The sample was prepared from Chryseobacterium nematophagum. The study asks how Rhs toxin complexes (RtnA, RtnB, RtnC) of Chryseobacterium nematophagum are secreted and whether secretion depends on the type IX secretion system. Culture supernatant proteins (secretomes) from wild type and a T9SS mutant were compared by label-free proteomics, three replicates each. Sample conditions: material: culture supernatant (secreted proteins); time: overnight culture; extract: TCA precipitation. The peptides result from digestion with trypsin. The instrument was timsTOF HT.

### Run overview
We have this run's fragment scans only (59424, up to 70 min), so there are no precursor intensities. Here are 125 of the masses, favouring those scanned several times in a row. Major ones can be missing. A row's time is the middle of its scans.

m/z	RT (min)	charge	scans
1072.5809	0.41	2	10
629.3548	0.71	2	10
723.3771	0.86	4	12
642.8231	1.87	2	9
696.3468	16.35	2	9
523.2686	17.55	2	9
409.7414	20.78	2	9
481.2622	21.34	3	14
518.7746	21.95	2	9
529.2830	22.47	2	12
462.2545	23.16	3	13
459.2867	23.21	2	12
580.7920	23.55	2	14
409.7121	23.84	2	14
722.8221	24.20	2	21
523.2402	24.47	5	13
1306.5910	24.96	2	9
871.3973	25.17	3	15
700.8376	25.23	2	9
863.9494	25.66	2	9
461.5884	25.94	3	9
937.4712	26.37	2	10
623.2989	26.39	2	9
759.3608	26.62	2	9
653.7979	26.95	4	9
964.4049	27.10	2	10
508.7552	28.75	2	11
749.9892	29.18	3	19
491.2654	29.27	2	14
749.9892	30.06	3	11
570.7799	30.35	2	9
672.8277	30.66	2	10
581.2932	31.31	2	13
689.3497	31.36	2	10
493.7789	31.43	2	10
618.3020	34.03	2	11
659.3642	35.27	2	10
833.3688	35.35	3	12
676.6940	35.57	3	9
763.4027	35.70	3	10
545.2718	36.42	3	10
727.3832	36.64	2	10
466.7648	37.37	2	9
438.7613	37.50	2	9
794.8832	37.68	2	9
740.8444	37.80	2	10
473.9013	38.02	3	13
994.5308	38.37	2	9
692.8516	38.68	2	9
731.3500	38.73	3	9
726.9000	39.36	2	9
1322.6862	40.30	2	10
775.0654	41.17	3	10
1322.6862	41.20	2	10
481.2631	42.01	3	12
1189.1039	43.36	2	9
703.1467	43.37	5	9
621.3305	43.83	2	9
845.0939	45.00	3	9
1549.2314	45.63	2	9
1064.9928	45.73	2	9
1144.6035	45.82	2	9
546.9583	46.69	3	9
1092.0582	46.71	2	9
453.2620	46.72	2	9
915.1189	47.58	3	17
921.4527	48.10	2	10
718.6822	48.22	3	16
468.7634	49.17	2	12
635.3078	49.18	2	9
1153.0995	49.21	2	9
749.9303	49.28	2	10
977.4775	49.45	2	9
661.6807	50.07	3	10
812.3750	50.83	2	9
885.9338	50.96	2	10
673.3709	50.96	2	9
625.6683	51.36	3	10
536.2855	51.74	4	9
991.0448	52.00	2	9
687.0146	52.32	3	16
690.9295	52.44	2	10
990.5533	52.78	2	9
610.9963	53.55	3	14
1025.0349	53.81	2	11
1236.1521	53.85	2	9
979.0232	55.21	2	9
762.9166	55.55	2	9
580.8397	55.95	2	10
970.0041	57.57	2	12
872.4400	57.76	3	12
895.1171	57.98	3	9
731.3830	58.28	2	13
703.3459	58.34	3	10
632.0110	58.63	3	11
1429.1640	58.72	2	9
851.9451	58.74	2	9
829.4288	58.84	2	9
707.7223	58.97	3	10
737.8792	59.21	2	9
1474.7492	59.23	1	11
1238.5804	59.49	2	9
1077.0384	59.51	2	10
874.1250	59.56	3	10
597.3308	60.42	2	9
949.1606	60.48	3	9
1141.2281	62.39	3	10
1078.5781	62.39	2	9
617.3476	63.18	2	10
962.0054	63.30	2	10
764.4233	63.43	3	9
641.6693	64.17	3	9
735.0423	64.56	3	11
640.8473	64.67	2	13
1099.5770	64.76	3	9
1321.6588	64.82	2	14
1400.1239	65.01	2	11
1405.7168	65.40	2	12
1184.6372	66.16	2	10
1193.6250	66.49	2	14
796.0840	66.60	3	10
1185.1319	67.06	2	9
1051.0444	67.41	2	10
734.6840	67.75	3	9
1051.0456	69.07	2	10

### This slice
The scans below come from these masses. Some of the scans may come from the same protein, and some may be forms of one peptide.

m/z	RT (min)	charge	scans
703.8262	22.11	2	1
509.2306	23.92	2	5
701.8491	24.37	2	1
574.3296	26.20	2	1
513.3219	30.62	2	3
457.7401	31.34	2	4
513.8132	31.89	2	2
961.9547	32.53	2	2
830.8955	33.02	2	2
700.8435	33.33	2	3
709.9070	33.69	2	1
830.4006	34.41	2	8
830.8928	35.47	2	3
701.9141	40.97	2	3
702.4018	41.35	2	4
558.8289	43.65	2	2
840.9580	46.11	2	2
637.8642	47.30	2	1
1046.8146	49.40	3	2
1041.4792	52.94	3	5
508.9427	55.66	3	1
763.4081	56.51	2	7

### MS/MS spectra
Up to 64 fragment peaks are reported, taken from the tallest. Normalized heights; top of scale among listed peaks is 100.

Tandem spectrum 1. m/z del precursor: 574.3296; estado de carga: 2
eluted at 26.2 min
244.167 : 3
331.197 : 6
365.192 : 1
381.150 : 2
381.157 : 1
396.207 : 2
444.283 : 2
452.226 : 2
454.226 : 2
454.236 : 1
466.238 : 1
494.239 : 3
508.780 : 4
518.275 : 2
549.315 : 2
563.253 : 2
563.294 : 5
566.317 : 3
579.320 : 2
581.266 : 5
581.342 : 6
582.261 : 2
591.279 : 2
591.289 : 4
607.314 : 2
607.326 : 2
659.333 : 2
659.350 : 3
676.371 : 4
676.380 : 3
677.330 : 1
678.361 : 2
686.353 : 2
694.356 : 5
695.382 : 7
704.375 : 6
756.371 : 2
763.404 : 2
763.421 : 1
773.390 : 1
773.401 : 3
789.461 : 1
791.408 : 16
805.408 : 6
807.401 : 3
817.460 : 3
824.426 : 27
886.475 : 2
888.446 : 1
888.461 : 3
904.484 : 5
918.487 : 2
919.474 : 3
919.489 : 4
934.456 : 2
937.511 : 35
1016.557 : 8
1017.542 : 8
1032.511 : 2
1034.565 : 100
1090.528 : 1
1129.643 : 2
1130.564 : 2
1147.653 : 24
Proposed peptide: IPLENHLSPK (prob. 99%)
Annotation:
244.167	y2
331.197	y3
365.192	NHL internal
381.150	ENH internal
444.283	y4
452.226	NHLS internal
494.239	LENH internal
508.780	y9-H2O++
581.342	y5
591.289	PLENH internal
676.380	a6
678.361	y6-NH3
695.382	y6
704.375	b6
789.461	a7
807.401	y7-NH3
817.460	b7
824.426	y7
886.475	b8-H2O
904.484	b8
919.489	y8-H2O
937.511	y8
1016.557	y9-H2O
1017.542	y9-NH3
1034.565	y9
1147.653	prec

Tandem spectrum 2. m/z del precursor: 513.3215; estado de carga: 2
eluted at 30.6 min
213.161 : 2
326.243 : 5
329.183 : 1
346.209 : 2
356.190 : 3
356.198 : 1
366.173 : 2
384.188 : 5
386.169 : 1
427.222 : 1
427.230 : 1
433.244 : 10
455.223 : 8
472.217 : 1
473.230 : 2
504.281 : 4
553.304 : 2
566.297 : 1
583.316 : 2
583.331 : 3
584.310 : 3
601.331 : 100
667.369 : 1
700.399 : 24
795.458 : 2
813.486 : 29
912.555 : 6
Proposed peptide: IVLVPASQAK (prob. 99%)
Annotation:
213.161	b2
326.243	b3
329.183	y3-NH3
346.209	y3
384.188	PASQ internal
433.244	y4
455.223	PASQA internal
504.281	y5
583.316	y6-H2O
584.310	y6-NH3
601.331	y6
700.399	y7
813.486	y8
912.555	y9

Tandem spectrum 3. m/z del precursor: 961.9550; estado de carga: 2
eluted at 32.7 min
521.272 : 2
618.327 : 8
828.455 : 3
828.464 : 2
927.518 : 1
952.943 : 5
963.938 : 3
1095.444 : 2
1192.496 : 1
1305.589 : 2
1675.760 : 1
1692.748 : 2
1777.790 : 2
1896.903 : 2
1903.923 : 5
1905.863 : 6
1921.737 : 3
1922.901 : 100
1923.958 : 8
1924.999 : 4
Proposed peptide: C[+57.0215]FDSNDKEVPIPPNYK (prob. 90%)
Annotation:
521.272	y4
618.327	y5
828.464	y7
952.943	prec-H2O++
1095.444	b9
1192.496	b10
1305.589	b11
1922.901	prec

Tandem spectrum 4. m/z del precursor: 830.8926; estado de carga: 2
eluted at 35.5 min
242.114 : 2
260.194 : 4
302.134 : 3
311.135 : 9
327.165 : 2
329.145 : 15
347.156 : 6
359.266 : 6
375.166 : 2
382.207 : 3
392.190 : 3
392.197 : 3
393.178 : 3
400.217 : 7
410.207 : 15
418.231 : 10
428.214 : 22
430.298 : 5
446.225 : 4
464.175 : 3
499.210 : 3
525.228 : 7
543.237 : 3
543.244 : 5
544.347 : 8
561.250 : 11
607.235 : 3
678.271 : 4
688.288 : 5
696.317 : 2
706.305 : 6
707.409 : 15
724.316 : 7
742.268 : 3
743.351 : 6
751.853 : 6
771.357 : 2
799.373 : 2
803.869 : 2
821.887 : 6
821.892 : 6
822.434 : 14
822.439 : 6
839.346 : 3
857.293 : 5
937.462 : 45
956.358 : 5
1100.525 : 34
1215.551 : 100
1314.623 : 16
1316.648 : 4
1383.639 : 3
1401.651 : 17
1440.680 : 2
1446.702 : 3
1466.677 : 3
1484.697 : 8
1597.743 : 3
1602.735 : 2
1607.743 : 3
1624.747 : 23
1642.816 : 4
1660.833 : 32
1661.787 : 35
Proposed peptide: GTTSVDYN[+0.9840]DYNAVIK (prob. 99%)
Annotation:
242.114	b3-H2O
260.194	y2
302.134	SVD internal
329.145	b4-H2O
347.156	b4
359.266	y3
418.231	a5
428.214	b5-H2O
430.298	y4
446.225	b5
464.175	DYNA internal
543.244	b6-H2O
544.347	y5
561.250	b6
696.317	a7
706.305	b7-H2O
707.409	y6
724.316	b7
751.853	y13++
821.887	prec-H2O++
822.434	y7
839.346	b8
937.462	y8
1100.525	y9
1215.551	y10
1314.623	y11
1383.639	y12-H2O
1401.651	y12
1484.697	y13-H2O

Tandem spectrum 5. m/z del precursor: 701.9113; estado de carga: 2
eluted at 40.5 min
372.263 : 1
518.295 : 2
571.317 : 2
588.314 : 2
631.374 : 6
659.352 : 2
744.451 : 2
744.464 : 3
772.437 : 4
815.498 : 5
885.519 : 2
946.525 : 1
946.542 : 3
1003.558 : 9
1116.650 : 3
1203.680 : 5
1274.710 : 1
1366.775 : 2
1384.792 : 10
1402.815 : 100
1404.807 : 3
Proposed peptide: KASLGMAILSNGLK (prob. 99%)
Annotation:
518.295	y5
588.314	b6
631.374	y6
659.352	b7
744.464	y7
772.437	b8
815.498	y8
885.519	b9
946.542	y9
1003.558	y10
1116.650	y11
1203.680	y12
1274.710	y13
1402.815	prec

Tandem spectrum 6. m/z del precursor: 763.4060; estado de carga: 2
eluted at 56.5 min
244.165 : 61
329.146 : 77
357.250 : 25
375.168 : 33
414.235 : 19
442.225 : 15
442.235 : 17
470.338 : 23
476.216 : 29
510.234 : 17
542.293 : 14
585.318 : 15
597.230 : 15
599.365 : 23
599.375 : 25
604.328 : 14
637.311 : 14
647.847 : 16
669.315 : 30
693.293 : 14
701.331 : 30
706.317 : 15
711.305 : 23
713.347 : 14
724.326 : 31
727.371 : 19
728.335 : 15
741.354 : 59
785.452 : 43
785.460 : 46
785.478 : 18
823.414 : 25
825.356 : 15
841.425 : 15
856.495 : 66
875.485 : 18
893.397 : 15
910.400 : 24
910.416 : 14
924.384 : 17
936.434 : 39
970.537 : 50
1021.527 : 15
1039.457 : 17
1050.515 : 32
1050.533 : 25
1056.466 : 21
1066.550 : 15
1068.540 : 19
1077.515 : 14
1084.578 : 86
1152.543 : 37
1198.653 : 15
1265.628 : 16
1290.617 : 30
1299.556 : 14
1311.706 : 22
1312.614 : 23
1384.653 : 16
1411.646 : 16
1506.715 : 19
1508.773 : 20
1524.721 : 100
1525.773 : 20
Proposed peptide: DVNLNNAWQ[+0.9840]LIPK (prob. 99%)
Annotation:
244.165	y2
329.146	b3
357.250	y3
414.235	a4
442.225	b4
470.338	y4
542.293	WQ[+0.9840]LI internal
599.375	y5
647.847	y11-NH3++
724.326	b7-NH3
741.354	b7
785.452	y6
856.495	y7
910.400	b8-NH3
970.537	y8
1039.457	b9-NH3
1056.466	b9
1084.578	y9
1152.543	b10-NH3
1265.628	b11-NH3
1311.706	y11

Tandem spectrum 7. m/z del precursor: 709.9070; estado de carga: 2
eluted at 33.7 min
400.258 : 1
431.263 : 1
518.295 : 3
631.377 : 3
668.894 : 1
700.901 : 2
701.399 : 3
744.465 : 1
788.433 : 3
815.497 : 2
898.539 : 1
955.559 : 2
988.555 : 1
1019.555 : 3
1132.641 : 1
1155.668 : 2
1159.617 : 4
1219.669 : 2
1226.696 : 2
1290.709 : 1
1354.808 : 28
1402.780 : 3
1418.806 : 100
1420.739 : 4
Against scan 5, the neutral mass is about 15.99 Da heavier. The peaks in common include scan 5's y5, y6, y7 and y8. Shifted by that mass: scan 5's b8 to 788.433, y10 to 1019.555, y11 to 1132.641, y12 to 1219.669, y13 to 1290.709.
Proposed peptide: KASLGM[+15.9949]AILSNGLK (prob. 99%)
Annotation:
400.258	b4
431.263	y4
518.295	y5
631.377	y6
700.901	prec-H2O++
701.399	prec-NH3++
744.465	y7
788.433	b8
815.497	y8
898.539	y9-CH4SO
955.559	y10-CH4SO
988.555	b10
1019.555	y10
1132.641	y11
1155.668	y12-CH4SO
1159.617	b12
1219.669	y12
1290.709	y13
1418.806	prec

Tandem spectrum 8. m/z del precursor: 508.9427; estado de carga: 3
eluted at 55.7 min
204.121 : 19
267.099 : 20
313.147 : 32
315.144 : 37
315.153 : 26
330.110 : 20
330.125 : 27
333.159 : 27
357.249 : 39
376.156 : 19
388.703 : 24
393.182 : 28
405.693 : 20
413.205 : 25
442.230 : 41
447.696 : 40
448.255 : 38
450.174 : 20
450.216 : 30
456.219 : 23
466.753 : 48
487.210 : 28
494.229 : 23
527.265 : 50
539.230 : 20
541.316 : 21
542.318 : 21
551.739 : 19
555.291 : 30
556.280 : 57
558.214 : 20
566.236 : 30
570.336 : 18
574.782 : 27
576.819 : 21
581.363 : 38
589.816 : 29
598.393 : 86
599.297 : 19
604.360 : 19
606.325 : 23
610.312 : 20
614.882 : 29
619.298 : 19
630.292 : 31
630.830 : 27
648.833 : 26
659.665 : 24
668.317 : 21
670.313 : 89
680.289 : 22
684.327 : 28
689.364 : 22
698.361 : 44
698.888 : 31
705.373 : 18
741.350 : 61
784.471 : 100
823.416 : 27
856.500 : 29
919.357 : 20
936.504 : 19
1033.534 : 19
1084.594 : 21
Relative to scan 6, the neutral mass is about 0.99 Da lighter. Recurring here: scan 6's b4, b7 and y3. Shifted by that mass: that scan's y5 to 598.393, y6 to 784.471.
Proposed peptide: DVNLNNAWQLIPK (prob. 99%)
Annotation:
357.249	y3
442.230	b4
456.219	NLNN internal
541.316	WQLI internal
556.280	b5
581.363	y5-NH3
598.393	y5
670.313	b6
741.350	b7
784.471	y6

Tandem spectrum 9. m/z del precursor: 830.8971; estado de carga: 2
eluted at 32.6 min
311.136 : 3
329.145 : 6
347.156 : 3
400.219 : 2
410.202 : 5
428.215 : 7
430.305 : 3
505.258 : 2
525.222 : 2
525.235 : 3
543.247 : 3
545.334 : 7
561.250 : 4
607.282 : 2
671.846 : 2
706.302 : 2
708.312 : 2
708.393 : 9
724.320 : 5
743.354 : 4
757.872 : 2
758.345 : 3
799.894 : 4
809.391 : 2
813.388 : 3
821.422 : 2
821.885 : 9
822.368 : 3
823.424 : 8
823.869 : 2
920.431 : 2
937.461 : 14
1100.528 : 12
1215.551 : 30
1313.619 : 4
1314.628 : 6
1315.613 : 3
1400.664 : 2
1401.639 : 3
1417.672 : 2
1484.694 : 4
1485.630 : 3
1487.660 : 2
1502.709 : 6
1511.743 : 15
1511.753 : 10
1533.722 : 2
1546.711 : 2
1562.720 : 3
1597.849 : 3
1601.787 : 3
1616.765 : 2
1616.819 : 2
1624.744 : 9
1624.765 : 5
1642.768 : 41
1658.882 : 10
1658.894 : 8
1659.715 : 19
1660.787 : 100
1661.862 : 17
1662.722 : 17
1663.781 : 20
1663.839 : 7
The same precursor as scan 4, but 3 min earlier. A modification may sit on another residue here, which would move the fragments between the two sites. The peaks in common include that scan's b6, b7, y4, y8, y9, y10, y11 and y12.
Proposed peptide: GTTSVDYNDYN[+0.9840]AVIK (prob. 98%)
Annotation:
329.145	b4-H2O
347.156	b4
428.215	b5-H2O
430.305	y4
543.247	b6-H2O
545.334	y5
561.250	b6
706.302	b7-H2O
708.393	y6
724.320	b7
743.354	y13-NH3++
821.885	prec-H2O++
822.368	prec-NH3++
823.424	y7
920.431	y8-NH3
937.461	y8
1100.528	y9
1215.551	y10
1314.628	y11
1401.639	y12
1484.694	y13-H2O
1502.709	y13

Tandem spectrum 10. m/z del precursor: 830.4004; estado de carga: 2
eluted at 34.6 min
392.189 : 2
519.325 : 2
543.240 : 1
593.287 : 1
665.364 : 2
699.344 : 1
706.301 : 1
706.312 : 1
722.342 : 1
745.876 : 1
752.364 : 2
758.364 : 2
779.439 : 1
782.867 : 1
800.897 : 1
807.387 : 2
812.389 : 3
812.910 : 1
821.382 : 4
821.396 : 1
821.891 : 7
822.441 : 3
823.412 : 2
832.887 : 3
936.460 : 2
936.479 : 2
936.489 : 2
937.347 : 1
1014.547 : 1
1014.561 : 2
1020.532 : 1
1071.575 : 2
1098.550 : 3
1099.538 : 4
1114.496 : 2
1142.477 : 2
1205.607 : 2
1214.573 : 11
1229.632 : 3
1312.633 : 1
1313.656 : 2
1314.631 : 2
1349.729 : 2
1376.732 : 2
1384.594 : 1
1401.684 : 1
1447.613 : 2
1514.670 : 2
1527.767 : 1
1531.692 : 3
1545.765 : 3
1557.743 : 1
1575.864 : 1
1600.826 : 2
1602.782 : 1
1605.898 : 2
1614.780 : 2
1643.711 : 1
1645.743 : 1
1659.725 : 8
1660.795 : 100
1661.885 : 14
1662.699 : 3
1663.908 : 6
Against scan 4, the neutral mass is about 0.98 Da lighter. Shared peaks include that scan's y7. Moved by the same mass: scan 4's y8 to 936.479, y9 to 1099.538, y10 to 1214.573, y11 to 1313.656.
Proposed peptide: GTTSVDYNDYNAVIK (prob. 90%)
Annotation:
543.240	b6-H2O
706.301	b7-H2O
821.396	prec-H2O++
821.891	prec-NH3++
822.441	y7
936.479	y8
1099.538	y9
1214.573	y10
1313.656	y11
1602.782	y14

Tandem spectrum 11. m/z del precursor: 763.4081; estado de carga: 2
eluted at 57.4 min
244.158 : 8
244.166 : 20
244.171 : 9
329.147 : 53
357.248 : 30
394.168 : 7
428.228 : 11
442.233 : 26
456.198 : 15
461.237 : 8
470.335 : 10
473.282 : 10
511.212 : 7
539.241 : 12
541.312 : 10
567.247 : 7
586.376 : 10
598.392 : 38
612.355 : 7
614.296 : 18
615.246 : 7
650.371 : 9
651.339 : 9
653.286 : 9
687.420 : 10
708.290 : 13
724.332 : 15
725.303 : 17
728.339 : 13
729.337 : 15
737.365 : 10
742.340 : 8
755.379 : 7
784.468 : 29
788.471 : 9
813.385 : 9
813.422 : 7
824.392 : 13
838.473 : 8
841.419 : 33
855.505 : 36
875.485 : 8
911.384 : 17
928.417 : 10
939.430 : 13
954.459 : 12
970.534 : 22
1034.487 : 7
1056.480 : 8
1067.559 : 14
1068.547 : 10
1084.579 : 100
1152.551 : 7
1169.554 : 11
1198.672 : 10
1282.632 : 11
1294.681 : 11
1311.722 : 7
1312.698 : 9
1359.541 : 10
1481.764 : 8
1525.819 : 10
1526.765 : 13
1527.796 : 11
The same precursor as scan 6. A modification may sit on another residue here, which would move the fragments between the two sites. The peaks in common include that scan's b4, b9, y2, y3, y4, y8, y9 and y11.
Proposed peptide: DVNLNN[+0.9840]AWQLIPK (prob. 98%)
Annotation:
244.166	y2
329.147	b3
357.248	y3
428.228	WQL internal
442.233	b4
470.335	y4
539.241	b5-NH3
541.312	WQLI internal
598.392	y5
653.286	b6-H2O
724.332	b7-H2O
725.303	b7-NH3
742.340	b7
784.468	y6
838.473	y7-NH3
855.505	y7
911.384	b8-NH3
928.417	b8
970.534	y8
1056.480	b9
1067.559	y9-NH3
1084.579	y9
1152.551	b10-NH3
1169.554	b10
1282.632	b11
1294.681	y11-NH3
1311.722	y11

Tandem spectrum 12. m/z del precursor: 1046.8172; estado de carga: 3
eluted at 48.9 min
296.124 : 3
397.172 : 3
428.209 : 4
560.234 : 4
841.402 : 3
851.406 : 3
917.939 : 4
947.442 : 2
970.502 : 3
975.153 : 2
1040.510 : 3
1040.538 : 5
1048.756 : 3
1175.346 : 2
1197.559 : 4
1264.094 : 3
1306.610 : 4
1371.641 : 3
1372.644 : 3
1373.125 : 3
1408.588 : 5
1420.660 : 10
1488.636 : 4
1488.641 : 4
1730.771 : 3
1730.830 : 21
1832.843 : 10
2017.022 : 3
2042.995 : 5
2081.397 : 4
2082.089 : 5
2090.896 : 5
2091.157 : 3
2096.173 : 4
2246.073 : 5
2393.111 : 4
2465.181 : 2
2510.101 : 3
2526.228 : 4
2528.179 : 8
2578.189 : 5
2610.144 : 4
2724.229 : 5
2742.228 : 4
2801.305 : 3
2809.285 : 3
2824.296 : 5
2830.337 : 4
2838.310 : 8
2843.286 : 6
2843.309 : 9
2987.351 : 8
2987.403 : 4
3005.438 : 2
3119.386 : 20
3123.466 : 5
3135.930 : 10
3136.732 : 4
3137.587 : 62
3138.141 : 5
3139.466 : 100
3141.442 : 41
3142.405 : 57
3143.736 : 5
Proposed peptide: C[+57.0215]FDSNDKEVPIPPNYKDLIM[+15.9949]NAYTYN via the M+1 peak (prob. 55%)
Annotation:
296.124	y2
397.172	y3
560.234	y4
1832.843	y15
2042.995	y17
2246.073	b19
2393.111	b20
2578.189	b22
2724.229	b23-NH3
2824.296	b24-H2O
2830.337	y24
2987.351	b25-H2O

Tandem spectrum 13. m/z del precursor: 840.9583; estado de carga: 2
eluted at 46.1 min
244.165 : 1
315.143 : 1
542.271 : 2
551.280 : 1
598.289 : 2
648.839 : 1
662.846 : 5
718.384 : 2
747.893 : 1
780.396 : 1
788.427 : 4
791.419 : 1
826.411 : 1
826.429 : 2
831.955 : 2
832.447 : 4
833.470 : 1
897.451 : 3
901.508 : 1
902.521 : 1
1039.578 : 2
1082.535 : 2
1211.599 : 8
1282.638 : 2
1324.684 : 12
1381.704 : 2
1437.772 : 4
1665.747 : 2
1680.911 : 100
Against scan 11, the neutral mass is about 155.10 Da heavier. The peaks in common include scan 11's y2. Moved by the same mass: scan 11's b7 to 897.451 (b8 here), b9 to 1211.599 (b10 here).
Proposed peptide: RDVNLNNAWQLIPK (prob. 90%)
Annotation:
244.165	y2
542.271	b9++
662.846	b11++
826.411	b7
831.955	prec-H2O++
832.447	prec-NH3++
897.451	b8
1211.599	b10
1324.684	b11
1437.772	b12

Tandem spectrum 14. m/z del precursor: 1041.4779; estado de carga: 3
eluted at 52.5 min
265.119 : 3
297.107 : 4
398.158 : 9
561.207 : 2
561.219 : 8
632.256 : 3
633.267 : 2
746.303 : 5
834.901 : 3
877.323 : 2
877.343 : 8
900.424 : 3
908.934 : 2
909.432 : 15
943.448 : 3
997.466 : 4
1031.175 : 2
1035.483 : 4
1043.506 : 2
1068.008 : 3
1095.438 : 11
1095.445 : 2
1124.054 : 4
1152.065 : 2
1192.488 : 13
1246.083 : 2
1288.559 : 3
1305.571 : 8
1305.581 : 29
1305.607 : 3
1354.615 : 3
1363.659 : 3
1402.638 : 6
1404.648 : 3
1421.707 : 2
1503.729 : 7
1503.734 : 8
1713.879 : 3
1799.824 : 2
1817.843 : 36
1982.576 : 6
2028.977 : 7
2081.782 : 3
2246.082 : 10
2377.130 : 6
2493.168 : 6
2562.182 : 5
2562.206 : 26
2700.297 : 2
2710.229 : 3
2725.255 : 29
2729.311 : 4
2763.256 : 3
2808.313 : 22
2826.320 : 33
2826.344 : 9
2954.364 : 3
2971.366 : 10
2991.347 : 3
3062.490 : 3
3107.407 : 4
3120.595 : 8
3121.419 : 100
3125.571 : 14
Against scan 3, this peptide measures about 1199.52 Da heavier. Shared peaks include scan 3's b9, b10 and b11. Moved by the same mass: that scan's y5 to 1817.843 (y15 here).
Proposed peptide: C[+57.0215]FDSNDKEVPIPPNYKDLIMNAYTYN[+0.9840] (prob. 90%)
Annotation:
265.119	YT internal
297.107	y2
398.158	y3
561.219	y4
632.256	y5
746.303	y6
877.343	y7
900.424	y15-H2O++
909.432	y15++
1035.483	prec-H2O+++
1095.438	b9
1192.488	b10
1246.083	b21++
1288.559	b11-NH3
1305.581	b11
1354.615	b23-NH3++
1402.638	b12
1404.648	b24-H2O++
1799.824	y15-H2O
1817.843	y15
2246.082	b19
2377.130	b20
2562.206	b22
2700.297	y23
2725.255	b23
2808.313	b24-H2O
2826.320	b24
2971.366	b25-H2O

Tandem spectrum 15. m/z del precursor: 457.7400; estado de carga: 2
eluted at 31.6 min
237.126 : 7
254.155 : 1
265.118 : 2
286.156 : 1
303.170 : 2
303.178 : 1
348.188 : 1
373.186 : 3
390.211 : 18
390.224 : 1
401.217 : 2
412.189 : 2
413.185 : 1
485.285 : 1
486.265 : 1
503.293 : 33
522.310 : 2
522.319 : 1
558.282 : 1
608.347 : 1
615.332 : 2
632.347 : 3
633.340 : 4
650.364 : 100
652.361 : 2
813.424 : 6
Proposed peptide: TYFLSAGR (prob. 99%)
Annotation:
237.126	a2
265.118	b2
286.156	y3-NH3
303.178	y3
373.186	y4-NH3
390.211	y4
412.189	b3
485.285	y5-H2O
486.265	y5-NH3
503.293	y5
632.347	y6-H2O
633.340	y6-NH3
650.364	y6
813.424	y7

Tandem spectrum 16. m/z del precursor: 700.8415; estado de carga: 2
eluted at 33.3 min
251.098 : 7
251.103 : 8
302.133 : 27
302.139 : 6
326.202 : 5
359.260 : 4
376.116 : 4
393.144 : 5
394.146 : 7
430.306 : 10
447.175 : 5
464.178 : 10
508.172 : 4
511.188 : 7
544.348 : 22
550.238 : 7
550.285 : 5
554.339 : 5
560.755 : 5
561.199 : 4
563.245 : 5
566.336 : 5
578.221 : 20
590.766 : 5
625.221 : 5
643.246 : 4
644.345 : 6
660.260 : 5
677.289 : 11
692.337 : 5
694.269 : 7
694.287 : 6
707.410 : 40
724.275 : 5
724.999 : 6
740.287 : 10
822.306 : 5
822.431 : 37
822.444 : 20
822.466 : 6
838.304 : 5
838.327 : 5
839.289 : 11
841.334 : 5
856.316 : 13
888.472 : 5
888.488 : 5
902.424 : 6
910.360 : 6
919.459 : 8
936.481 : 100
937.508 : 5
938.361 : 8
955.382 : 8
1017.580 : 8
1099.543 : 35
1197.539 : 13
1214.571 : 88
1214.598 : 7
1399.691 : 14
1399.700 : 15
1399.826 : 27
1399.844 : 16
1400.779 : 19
Compared with scan 10, this peptide measures about 259.12 Da lighter. The peaks in common include scan 10's y7, y8, y9 and y10.
Proposed peptide: SVDYNDYNAVIK (prob. 99%)
Annotation:
302.133	b3
359.260	y3
393.144	DYN internal
430.306	y4
464.178	DYNA internal
544.348	y5
550.285	y9++
692.337	prec-NH3++
694.269	b6
707.410	y6
822.431	y7
919.459	y8-NH3
936.481	y8
1099.543	y9
1197.539	y10-NH3
1214.571	y10

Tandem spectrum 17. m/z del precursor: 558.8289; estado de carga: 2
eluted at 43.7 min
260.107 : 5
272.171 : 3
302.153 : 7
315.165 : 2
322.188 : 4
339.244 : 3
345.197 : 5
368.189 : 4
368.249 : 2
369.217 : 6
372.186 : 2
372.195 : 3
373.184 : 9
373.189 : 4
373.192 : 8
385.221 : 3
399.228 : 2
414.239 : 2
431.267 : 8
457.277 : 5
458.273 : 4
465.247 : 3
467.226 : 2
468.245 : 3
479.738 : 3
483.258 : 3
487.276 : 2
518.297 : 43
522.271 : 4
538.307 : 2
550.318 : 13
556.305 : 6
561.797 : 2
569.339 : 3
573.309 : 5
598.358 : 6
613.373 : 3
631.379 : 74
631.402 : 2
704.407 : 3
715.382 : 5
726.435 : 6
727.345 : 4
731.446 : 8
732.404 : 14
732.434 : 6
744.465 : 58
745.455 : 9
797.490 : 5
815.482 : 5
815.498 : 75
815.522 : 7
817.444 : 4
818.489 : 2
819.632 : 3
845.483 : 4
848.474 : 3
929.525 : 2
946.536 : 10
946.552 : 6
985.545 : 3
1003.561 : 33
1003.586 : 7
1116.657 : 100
Compared with scan 5, this peptide measures about 286.16 Da lighter. Shared peaks include that scan's y5, y6, y7, y8, y9 and y10. Moved by the same mass: that scan's b6 to 302.153 (b3 here), b7 to 373.189 (b4 here).
Proposed peptide: LGMAILSNGLK (prob. 99%)
Annotation:
260.107	GMA internal
302.153	b3
315.165	LSN internal
345.197	a4
372.186	LSNG internal
373.189	b4
414.239	y4-NH3
431.267	y4
518.297	y5
550.318	prec-NH3++
613.373	y6-H2O
631.379	y6
744.465	y7
797.490	y8-H2O
815.498	y8
929.525	y9-NH3
946.536	y9
985.545	y10-H2O
1003.561	y10

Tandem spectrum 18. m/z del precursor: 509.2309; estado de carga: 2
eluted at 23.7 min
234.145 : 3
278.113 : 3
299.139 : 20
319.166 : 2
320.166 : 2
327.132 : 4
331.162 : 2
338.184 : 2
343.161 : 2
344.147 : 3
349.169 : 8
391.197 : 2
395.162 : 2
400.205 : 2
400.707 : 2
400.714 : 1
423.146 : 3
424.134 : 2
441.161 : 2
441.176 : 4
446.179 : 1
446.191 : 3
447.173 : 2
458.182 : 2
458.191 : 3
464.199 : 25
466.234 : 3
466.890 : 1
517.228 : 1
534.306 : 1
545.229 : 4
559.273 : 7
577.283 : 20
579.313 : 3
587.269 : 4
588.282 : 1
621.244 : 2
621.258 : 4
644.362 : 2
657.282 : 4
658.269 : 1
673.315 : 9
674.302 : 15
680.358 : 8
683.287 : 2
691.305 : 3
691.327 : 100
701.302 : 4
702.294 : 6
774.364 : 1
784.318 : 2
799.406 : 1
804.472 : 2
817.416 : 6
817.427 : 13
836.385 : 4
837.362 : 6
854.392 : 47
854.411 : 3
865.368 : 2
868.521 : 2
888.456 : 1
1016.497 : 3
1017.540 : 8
Proposed peptide: YYNLDDSK (prob. 99%)
Annotation:
234.145	y2
278.113	YN internal
299.139	a2
327.132	b2
331.162	y3-H2O
343.161	NLD internal
344.147	LDD internal
349.169	y3
391.197	YNL internal
441.176	b3
446.191	y4-H2O
447.173	y4-NH3
458.191	NLDD internal
464.199	y4
559.273	y5-H2O
577.283	y5
673.315	y6-H2O
674.302	y6-NH3
691.327	y6
784.318	b6
836.385	y7-H2O
837.362	y7-NH3
854.392	y7
Probable second peptide in the scan: SLHTLFGDK, 2+, precursor 509.27. Ions: b3 338.184, y5 579.313, y6 680.358, y7 817.416

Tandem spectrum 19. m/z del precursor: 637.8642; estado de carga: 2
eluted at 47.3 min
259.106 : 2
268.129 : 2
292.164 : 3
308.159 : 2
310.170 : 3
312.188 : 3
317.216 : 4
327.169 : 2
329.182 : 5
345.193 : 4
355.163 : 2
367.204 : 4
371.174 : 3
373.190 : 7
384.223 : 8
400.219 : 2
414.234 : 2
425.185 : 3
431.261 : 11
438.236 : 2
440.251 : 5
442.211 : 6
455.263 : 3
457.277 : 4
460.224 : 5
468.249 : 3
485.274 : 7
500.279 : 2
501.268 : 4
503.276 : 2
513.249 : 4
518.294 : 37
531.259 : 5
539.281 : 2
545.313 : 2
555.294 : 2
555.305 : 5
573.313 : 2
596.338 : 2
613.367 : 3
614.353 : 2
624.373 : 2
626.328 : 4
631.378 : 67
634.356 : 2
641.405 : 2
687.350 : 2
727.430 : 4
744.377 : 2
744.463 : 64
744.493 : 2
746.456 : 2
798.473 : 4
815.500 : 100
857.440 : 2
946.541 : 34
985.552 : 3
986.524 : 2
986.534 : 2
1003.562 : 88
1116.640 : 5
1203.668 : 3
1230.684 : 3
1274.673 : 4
Relative to scan 5, the neutral mass is about 128.09 Da lighter. Recurring here: that scan's y5, y6, y7, y8, y9, y10, y11 and y12. Shifted by that mass: that scan's b6 to 460.224 (b5 here), b7 to 531.259 (b6 here).
Proposed peptide: ASLGMAILSNGLK (prob. 99%)
Annotation:
259.106	SNG internal
317.216	y3
329.182	b4
373.190	LGMA internal
414.234	y4-NH3
431.261	y4
442.211	b5-H2O
460.224	b5
500.279	y5-H2O
501.268	y5-NH3
513.249	b6-H2O
518.294	y5
531.259	b6
613.367	y6-H2O
614.353	y6-NH3
626.328	b7-H2O
631.378	y6
727.430	y7-NH3
744.463	y7
798.473	y8-NH3
815.500	y8
946.541	y9
985.552	y10-H2O
986.534	y10-NH3
1003.562	y10
1116.640	y11
1203.668	y12

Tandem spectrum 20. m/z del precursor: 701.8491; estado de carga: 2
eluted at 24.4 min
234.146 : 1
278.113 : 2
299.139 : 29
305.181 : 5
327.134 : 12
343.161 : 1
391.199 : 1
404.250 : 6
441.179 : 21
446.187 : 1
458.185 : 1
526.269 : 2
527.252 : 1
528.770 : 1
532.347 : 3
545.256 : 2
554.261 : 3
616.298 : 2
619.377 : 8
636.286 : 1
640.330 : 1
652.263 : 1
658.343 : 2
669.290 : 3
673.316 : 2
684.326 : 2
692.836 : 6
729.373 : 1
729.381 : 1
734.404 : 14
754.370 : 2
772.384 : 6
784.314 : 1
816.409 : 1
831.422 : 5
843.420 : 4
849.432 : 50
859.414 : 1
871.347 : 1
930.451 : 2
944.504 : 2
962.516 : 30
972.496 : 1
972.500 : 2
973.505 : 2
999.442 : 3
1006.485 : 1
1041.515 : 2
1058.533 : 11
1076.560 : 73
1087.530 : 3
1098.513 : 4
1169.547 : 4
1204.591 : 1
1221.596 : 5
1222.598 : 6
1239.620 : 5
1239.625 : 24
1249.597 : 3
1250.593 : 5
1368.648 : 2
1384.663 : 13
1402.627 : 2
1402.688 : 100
Against scan 18, this peptide measures about 385.24 Da heavier. The peaks in common include scan 18's b2, b3, b6 and y2. Shifted by that mass: scan 18's y3 to 734.404 (y7 here), y4 to 849.432 (y8 here), y5 to 962.516 (y9 here), y6 to 1076.560 (y10 here), y7 to 1239.620 (y11 here).
Proposed peptide: YYNLDDSKVASK (prob. 99%)
Annotation:
234.146	y2
278.113	YN internal
299.139	a2
305.181	y3
327.134	b2
343.161	NLD internal
391.199	YNL internal
404.250	y4
441.179	b3
446.187	DDSK internal
458.185	NLDD internal
526.269	a4
532.347	y5
554.261	b4
619.377	y6
652.263	b5-NH3
669.290	b5
692.836	prec-H2O++
734.404	y7
784.314	b6
831.422	y8-H2O
849.432	y8
871.347	b7
944.504	y9-H2O
962.516	y9
999.442	b8
1076.560	y10
1098.513	b9
1169.547	b10
1222.598	y11-NH3
1239.620	y11
1402.688	prec

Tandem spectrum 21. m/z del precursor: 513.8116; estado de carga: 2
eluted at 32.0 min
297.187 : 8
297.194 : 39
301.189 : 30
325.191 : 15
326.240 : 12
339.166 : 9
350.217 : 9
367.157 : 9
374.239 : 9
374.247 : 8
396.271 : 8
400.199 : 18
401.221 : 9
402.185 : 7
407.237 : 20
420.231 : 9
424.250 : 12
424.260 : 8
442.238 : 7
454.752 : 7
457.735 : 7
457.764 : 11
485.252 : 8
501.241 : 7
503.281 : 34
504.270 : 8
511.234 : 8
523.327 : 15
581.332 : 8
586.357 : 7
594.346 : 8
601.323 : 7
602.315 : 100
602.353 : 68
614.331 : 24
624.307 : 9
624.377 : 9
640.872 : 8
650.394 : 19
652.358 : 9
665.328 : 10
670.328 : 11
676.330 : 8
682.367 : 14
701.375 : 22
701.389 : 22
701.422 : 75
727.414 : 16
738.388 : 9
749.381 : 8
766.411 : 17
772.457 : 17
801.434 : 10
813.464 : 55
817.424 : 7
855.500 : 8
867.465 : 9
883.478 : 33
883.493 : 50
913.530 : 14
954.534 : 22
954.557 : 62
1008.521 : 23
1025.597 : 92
Proposed peptide: no reliable match

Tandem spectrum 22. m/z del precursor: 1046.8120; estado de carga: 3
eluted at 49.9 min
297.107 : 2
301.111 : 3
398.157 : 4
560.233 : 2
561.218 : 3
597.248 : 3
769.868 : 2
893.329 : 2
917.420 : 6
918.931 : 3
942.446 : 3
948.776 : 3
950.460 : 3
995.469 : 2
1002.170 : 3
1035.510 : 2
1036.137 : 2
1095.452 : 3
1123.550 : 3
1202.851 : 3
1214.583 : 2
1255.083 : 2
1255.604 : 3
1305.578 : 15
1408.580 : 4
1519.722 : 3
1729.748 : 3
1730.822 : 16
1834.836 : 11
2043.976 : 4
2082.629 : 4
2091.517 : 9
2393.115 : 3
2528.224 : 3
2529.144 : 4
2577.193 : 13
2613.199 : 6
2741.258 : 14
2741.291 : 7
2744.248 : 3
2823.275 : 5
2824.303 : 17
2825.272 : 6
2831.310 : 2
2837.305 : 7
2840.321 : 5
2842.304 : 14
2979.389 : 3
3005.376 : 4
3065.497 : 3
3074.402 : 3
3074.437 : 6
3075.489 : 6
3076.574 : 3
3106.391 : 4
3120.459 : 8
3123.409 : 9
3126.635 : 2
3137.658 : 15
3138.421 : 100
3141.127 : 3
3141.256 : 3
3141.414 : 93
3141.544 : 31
Compared with scan 14, this peptide measures about 16.00 Da heavier. The peaks in common include scan 14's b9, b11, y2, y3 and y4. Shifted by that mass, divided by the ion's charge: scan 14's b20 to 2393.115, b23 to 2741.258, b24 to 2842.304, y7 to 893.329, y15++ to 917.420.
Proposed peptide: C[+57.0215]FDSNDKEVPIPPNYKDLIM[+15.9949]NAYTYN[+0.9840] (prob. 85%)
Annotation:
297.107	y2
398.157	y3
561.218	y4
893.329	y7
917.420	y15++
1095.452	b9
1123.550	b19++
1305.578	b11
2043.976	y17
2393.115	b20
2741.258	b23
2824.303	b24-H2O
2825.272	b24-NH3
2831.310	y24
2842.304	b24
3005.376	b25
3138.421	prec

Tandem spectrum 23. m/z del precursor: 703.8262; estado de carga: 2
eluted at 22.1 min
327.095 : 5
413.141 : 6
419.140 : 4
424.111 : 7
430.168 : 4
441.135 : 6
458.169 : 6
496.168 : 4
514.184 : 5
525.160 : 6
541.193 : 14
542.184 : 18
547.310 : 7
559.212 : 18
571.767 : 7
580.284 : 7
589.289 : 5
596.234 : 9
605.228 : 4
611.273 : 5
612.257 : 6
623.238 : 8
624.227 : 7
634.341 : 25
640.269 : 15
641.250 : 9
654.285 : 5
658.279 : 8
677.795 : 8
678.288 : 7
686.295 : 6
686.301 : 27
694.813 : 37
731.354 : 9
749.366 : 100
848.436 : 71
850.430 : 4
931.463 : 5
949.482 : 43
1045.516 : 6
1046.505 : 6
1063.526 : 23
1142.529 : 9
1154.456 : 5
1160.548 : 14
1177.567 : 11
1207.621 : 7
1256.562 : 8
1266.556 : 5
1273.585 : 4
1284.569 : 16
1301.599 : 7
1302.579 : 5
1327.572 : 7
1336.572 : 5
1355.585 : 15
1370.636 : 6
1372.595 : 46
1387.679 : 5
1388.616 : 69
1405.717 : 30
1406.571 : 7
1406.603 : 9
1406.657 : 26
Proposed peptide: DNNNTVDSDTIAK (prob. 99%)
Annotation:
327.095	b3-NH3
419.140	DSDT internal
430.168	a4
441.135	b4-NH3
458.169	b4
541.193	b5-H2O
542.184	b5-NH3
547.310	y5
559.212	b5
580.284	y11-H2O++
589.289	y11++
634.341	y6
640.269	b6-H2O
641.250	b6-NH3
658.279	b6
694.813	prec-H2O++
731.354	y7-H2O
749.366	y7
848.436	y8
931.463	y9-H2O
949.482	y9
1045.516	y10-H2O
1046.505	y10-NH3
1063.526	y10
1160.548	y11-NH3
1177.567	y11

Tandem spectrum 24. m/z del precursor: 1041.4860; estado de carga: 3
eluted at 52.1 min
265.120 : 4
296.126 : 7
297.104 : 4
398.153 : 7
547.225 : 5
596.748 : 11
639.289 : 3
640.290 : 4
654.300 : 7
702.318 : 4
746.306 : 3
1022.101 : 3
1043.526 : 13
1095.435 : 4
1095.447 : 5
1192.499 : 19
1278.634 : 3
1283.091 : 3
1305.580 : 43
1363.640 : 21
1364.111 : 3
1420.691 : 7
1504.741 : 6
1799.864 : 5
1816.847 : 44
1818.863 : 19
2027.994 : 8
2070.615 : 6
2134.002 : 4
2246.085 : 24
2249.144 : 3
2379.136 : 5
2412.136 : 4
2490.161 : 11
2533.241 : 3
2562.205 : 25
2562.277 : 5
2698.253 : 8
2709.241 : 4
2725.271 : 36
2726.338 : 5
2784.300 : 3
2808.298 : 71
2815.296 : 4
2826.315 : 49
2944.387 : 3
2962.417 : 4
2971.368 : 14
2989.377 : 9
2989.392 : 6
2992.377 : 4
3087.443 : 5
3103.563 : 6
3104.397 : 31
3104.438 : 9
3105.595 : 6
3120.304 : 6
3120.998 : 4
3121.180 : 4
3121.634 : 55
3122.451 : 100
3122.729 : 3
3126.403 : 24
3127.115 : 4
Proposed peptide: C[+57.0215]FDSNDKEVPIPPNYKDLIMNAYTYN via the M+1 peak (prob. 25%) or C[+57.0215]FDSNDKEVPIPPNYKDLIMN[+0.9840]AYTYN (prob. 20%) or C[+57.0215]FDSNDKEVPIPPNYKDLIMNAYTYN[+0.9840] (prob. 10%)
Annotation for the first candidate:
265.120	YT internal
296.126	y2
596.748	b10++
1095.447	b9
1192.499	b10
1305.580	b11
1816.847	y15
2246.085	b19
2562.205	b22
2725.271	b23
2808.298	b24-H2O
2826.315	b24
2944.387	y25-NH3
2971.368	b25-H2O
2989.377	b25

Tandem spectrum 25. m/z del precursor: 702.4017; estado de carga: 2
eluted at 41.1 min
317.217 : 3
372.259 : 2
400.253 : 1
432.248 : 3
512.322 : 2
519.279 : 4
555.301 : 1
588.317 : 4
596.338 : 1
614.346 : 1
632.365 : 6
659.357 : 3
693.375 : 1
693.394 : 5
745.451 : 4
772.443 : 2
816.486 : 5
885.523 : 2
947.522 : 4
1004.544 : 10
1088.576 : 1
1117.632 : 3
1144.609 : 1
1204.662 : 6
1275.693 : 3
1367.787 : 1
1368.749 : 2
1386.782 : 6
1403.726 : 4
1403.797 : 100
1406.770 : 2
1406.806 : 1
Compared with scan 5, this peptide measures about 0.98 Da heavier. Shared peaks include that scan's b6, b7, b8 and b9. Shifted by that mass: scan 5's y5 to 519.279, y6 to 632.365, y7 to 745.451, y8 to 816.486, y9 to 947.522.
Proposed peptide: KASLGMAILSN[+0.9840]GLK (prob. 98%)
Annotation:
317.217	y3
372.259	a4
400.253	b4
432.248	y4
519.279	y5
588.317	b6
614.346	y6-H2O
632.365	y6
659.357	b7
693.394	prec-H2O++
745.451	y7
772.443	b8
816.486	y8
885.523	b9
947.522	y9
1004.544	y10
1117.632	y11
1144.609	b12
1204.662	y12
1275.693	y13
1403.797	prec

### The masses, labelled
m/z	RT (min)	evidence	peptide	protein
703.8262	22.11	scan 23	DNNNTVDSDTIAK	DUF1735 domain-containing protein (A0A3M7LEB5)
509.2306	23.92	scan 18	YYNLDDSK	DUF1735 domain-containing protein (A0A3M7LEB5)
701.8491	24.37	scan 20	YYNLDDSKVASK	DUF1735 domain-containing protein (A0A3M7LEB5)
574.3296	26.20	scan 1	IPLENHLSPK	Uncharacterized protein (A0A3M7LFU7)
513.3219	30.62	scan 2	IVLVPASQAK	DUF1735 domain-containing protein (A0A3M7LEB5)
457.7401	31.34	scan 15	TYFLSAGR	DUF1735 domain-containing protein (A0A3M7LEB5)
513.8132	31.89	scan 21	unlabelled	-
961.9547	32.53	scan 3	C[+57.0215]FDSNDKEVPIPPNYK	Uncharacterized protein (A0A3M7LFU7)
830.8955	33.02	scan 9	GTTSVDYNDYN[+0.9840]AVIK	DUF1735 domain-containing protein (A0A3M7LEB5)
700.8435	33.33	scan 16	SVDYNDYNAVIK	DUF1735 domain-containing protein (A0A3M7LEB5)
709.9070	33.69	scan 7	KASLGM[+15.9949]AILSNGLK	Uncharacterized protein (A0A3M7LFU7)
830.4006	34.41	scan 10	GTTSVDYNDYNAVIK	DUF1735 domain-containing protein (A0A3M7LEB5)
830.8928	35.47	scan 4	GTTSVDYN[+0.9840]DYNAVIK	DUF1735 domain-containing protein (A0A3M7LEB5)
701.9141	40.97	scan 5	KASLGMAILSNGLK	Uncharacterized protein (A0A3M7LFU7)
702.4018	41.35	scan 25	KASLGMAILSN[+0.9840]GLK	Uncharacterized protein (A0A3M7LFU7)
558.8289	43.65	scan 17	LGMAILSNGLK	Uncharacterized protein (A0A3M7LFU7)
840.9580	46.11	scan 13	RDVNLNNAWQLIPK	DUF1735 domain-containing protein (A0A3M7LEB5)
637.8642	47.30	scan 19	ASLGMAILSNGLK	Uncharacterized protein (A0A3M7LFU7)
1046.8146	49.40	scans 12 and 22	C[+57.0215]FDSNDKEVPIPPNYKDLIM[+15.9949]NAYTYN[+0.9840]	Uncharacterized protein (A0A3M7LFU7)
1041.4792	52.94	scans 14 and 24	C[+57.0215]FDSNDKEVPIPPNYKDLIMNAYTYN[+0.9840]	Uncharacterized protein (A0A3M7LFU7)
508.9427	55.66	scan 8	DVNLNNAWQLIPK	DUF1735 domain-containing protein (A0A3M7LEB5)
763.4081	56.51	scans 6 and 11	DVNLNNAWQ[+0.9840]LIPK	DUF1735 domain-containing protein (A0A3M7LEB5)

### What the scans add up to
- Scans 1, 3, 5, 7, 14, 17, 19, 22 and 25: 6 peptides of Uncharacterized protein (D1632_05550, A0A3M7LFU7). These scans cover residues 31-54 and 79-104 of its 104 residues. Scans 12 and 24 may belong here too.
- Scans 2, 4, 6, 8, 9, 10, 11, 13, 15, 16, 18, 20 and 23: 9 peptides of DUF1735 domain-containing protein (D1632_04395, A0A3M7LEB5). These scans cover residues 24-36, 69-90 and 132-168 of its 171 residues.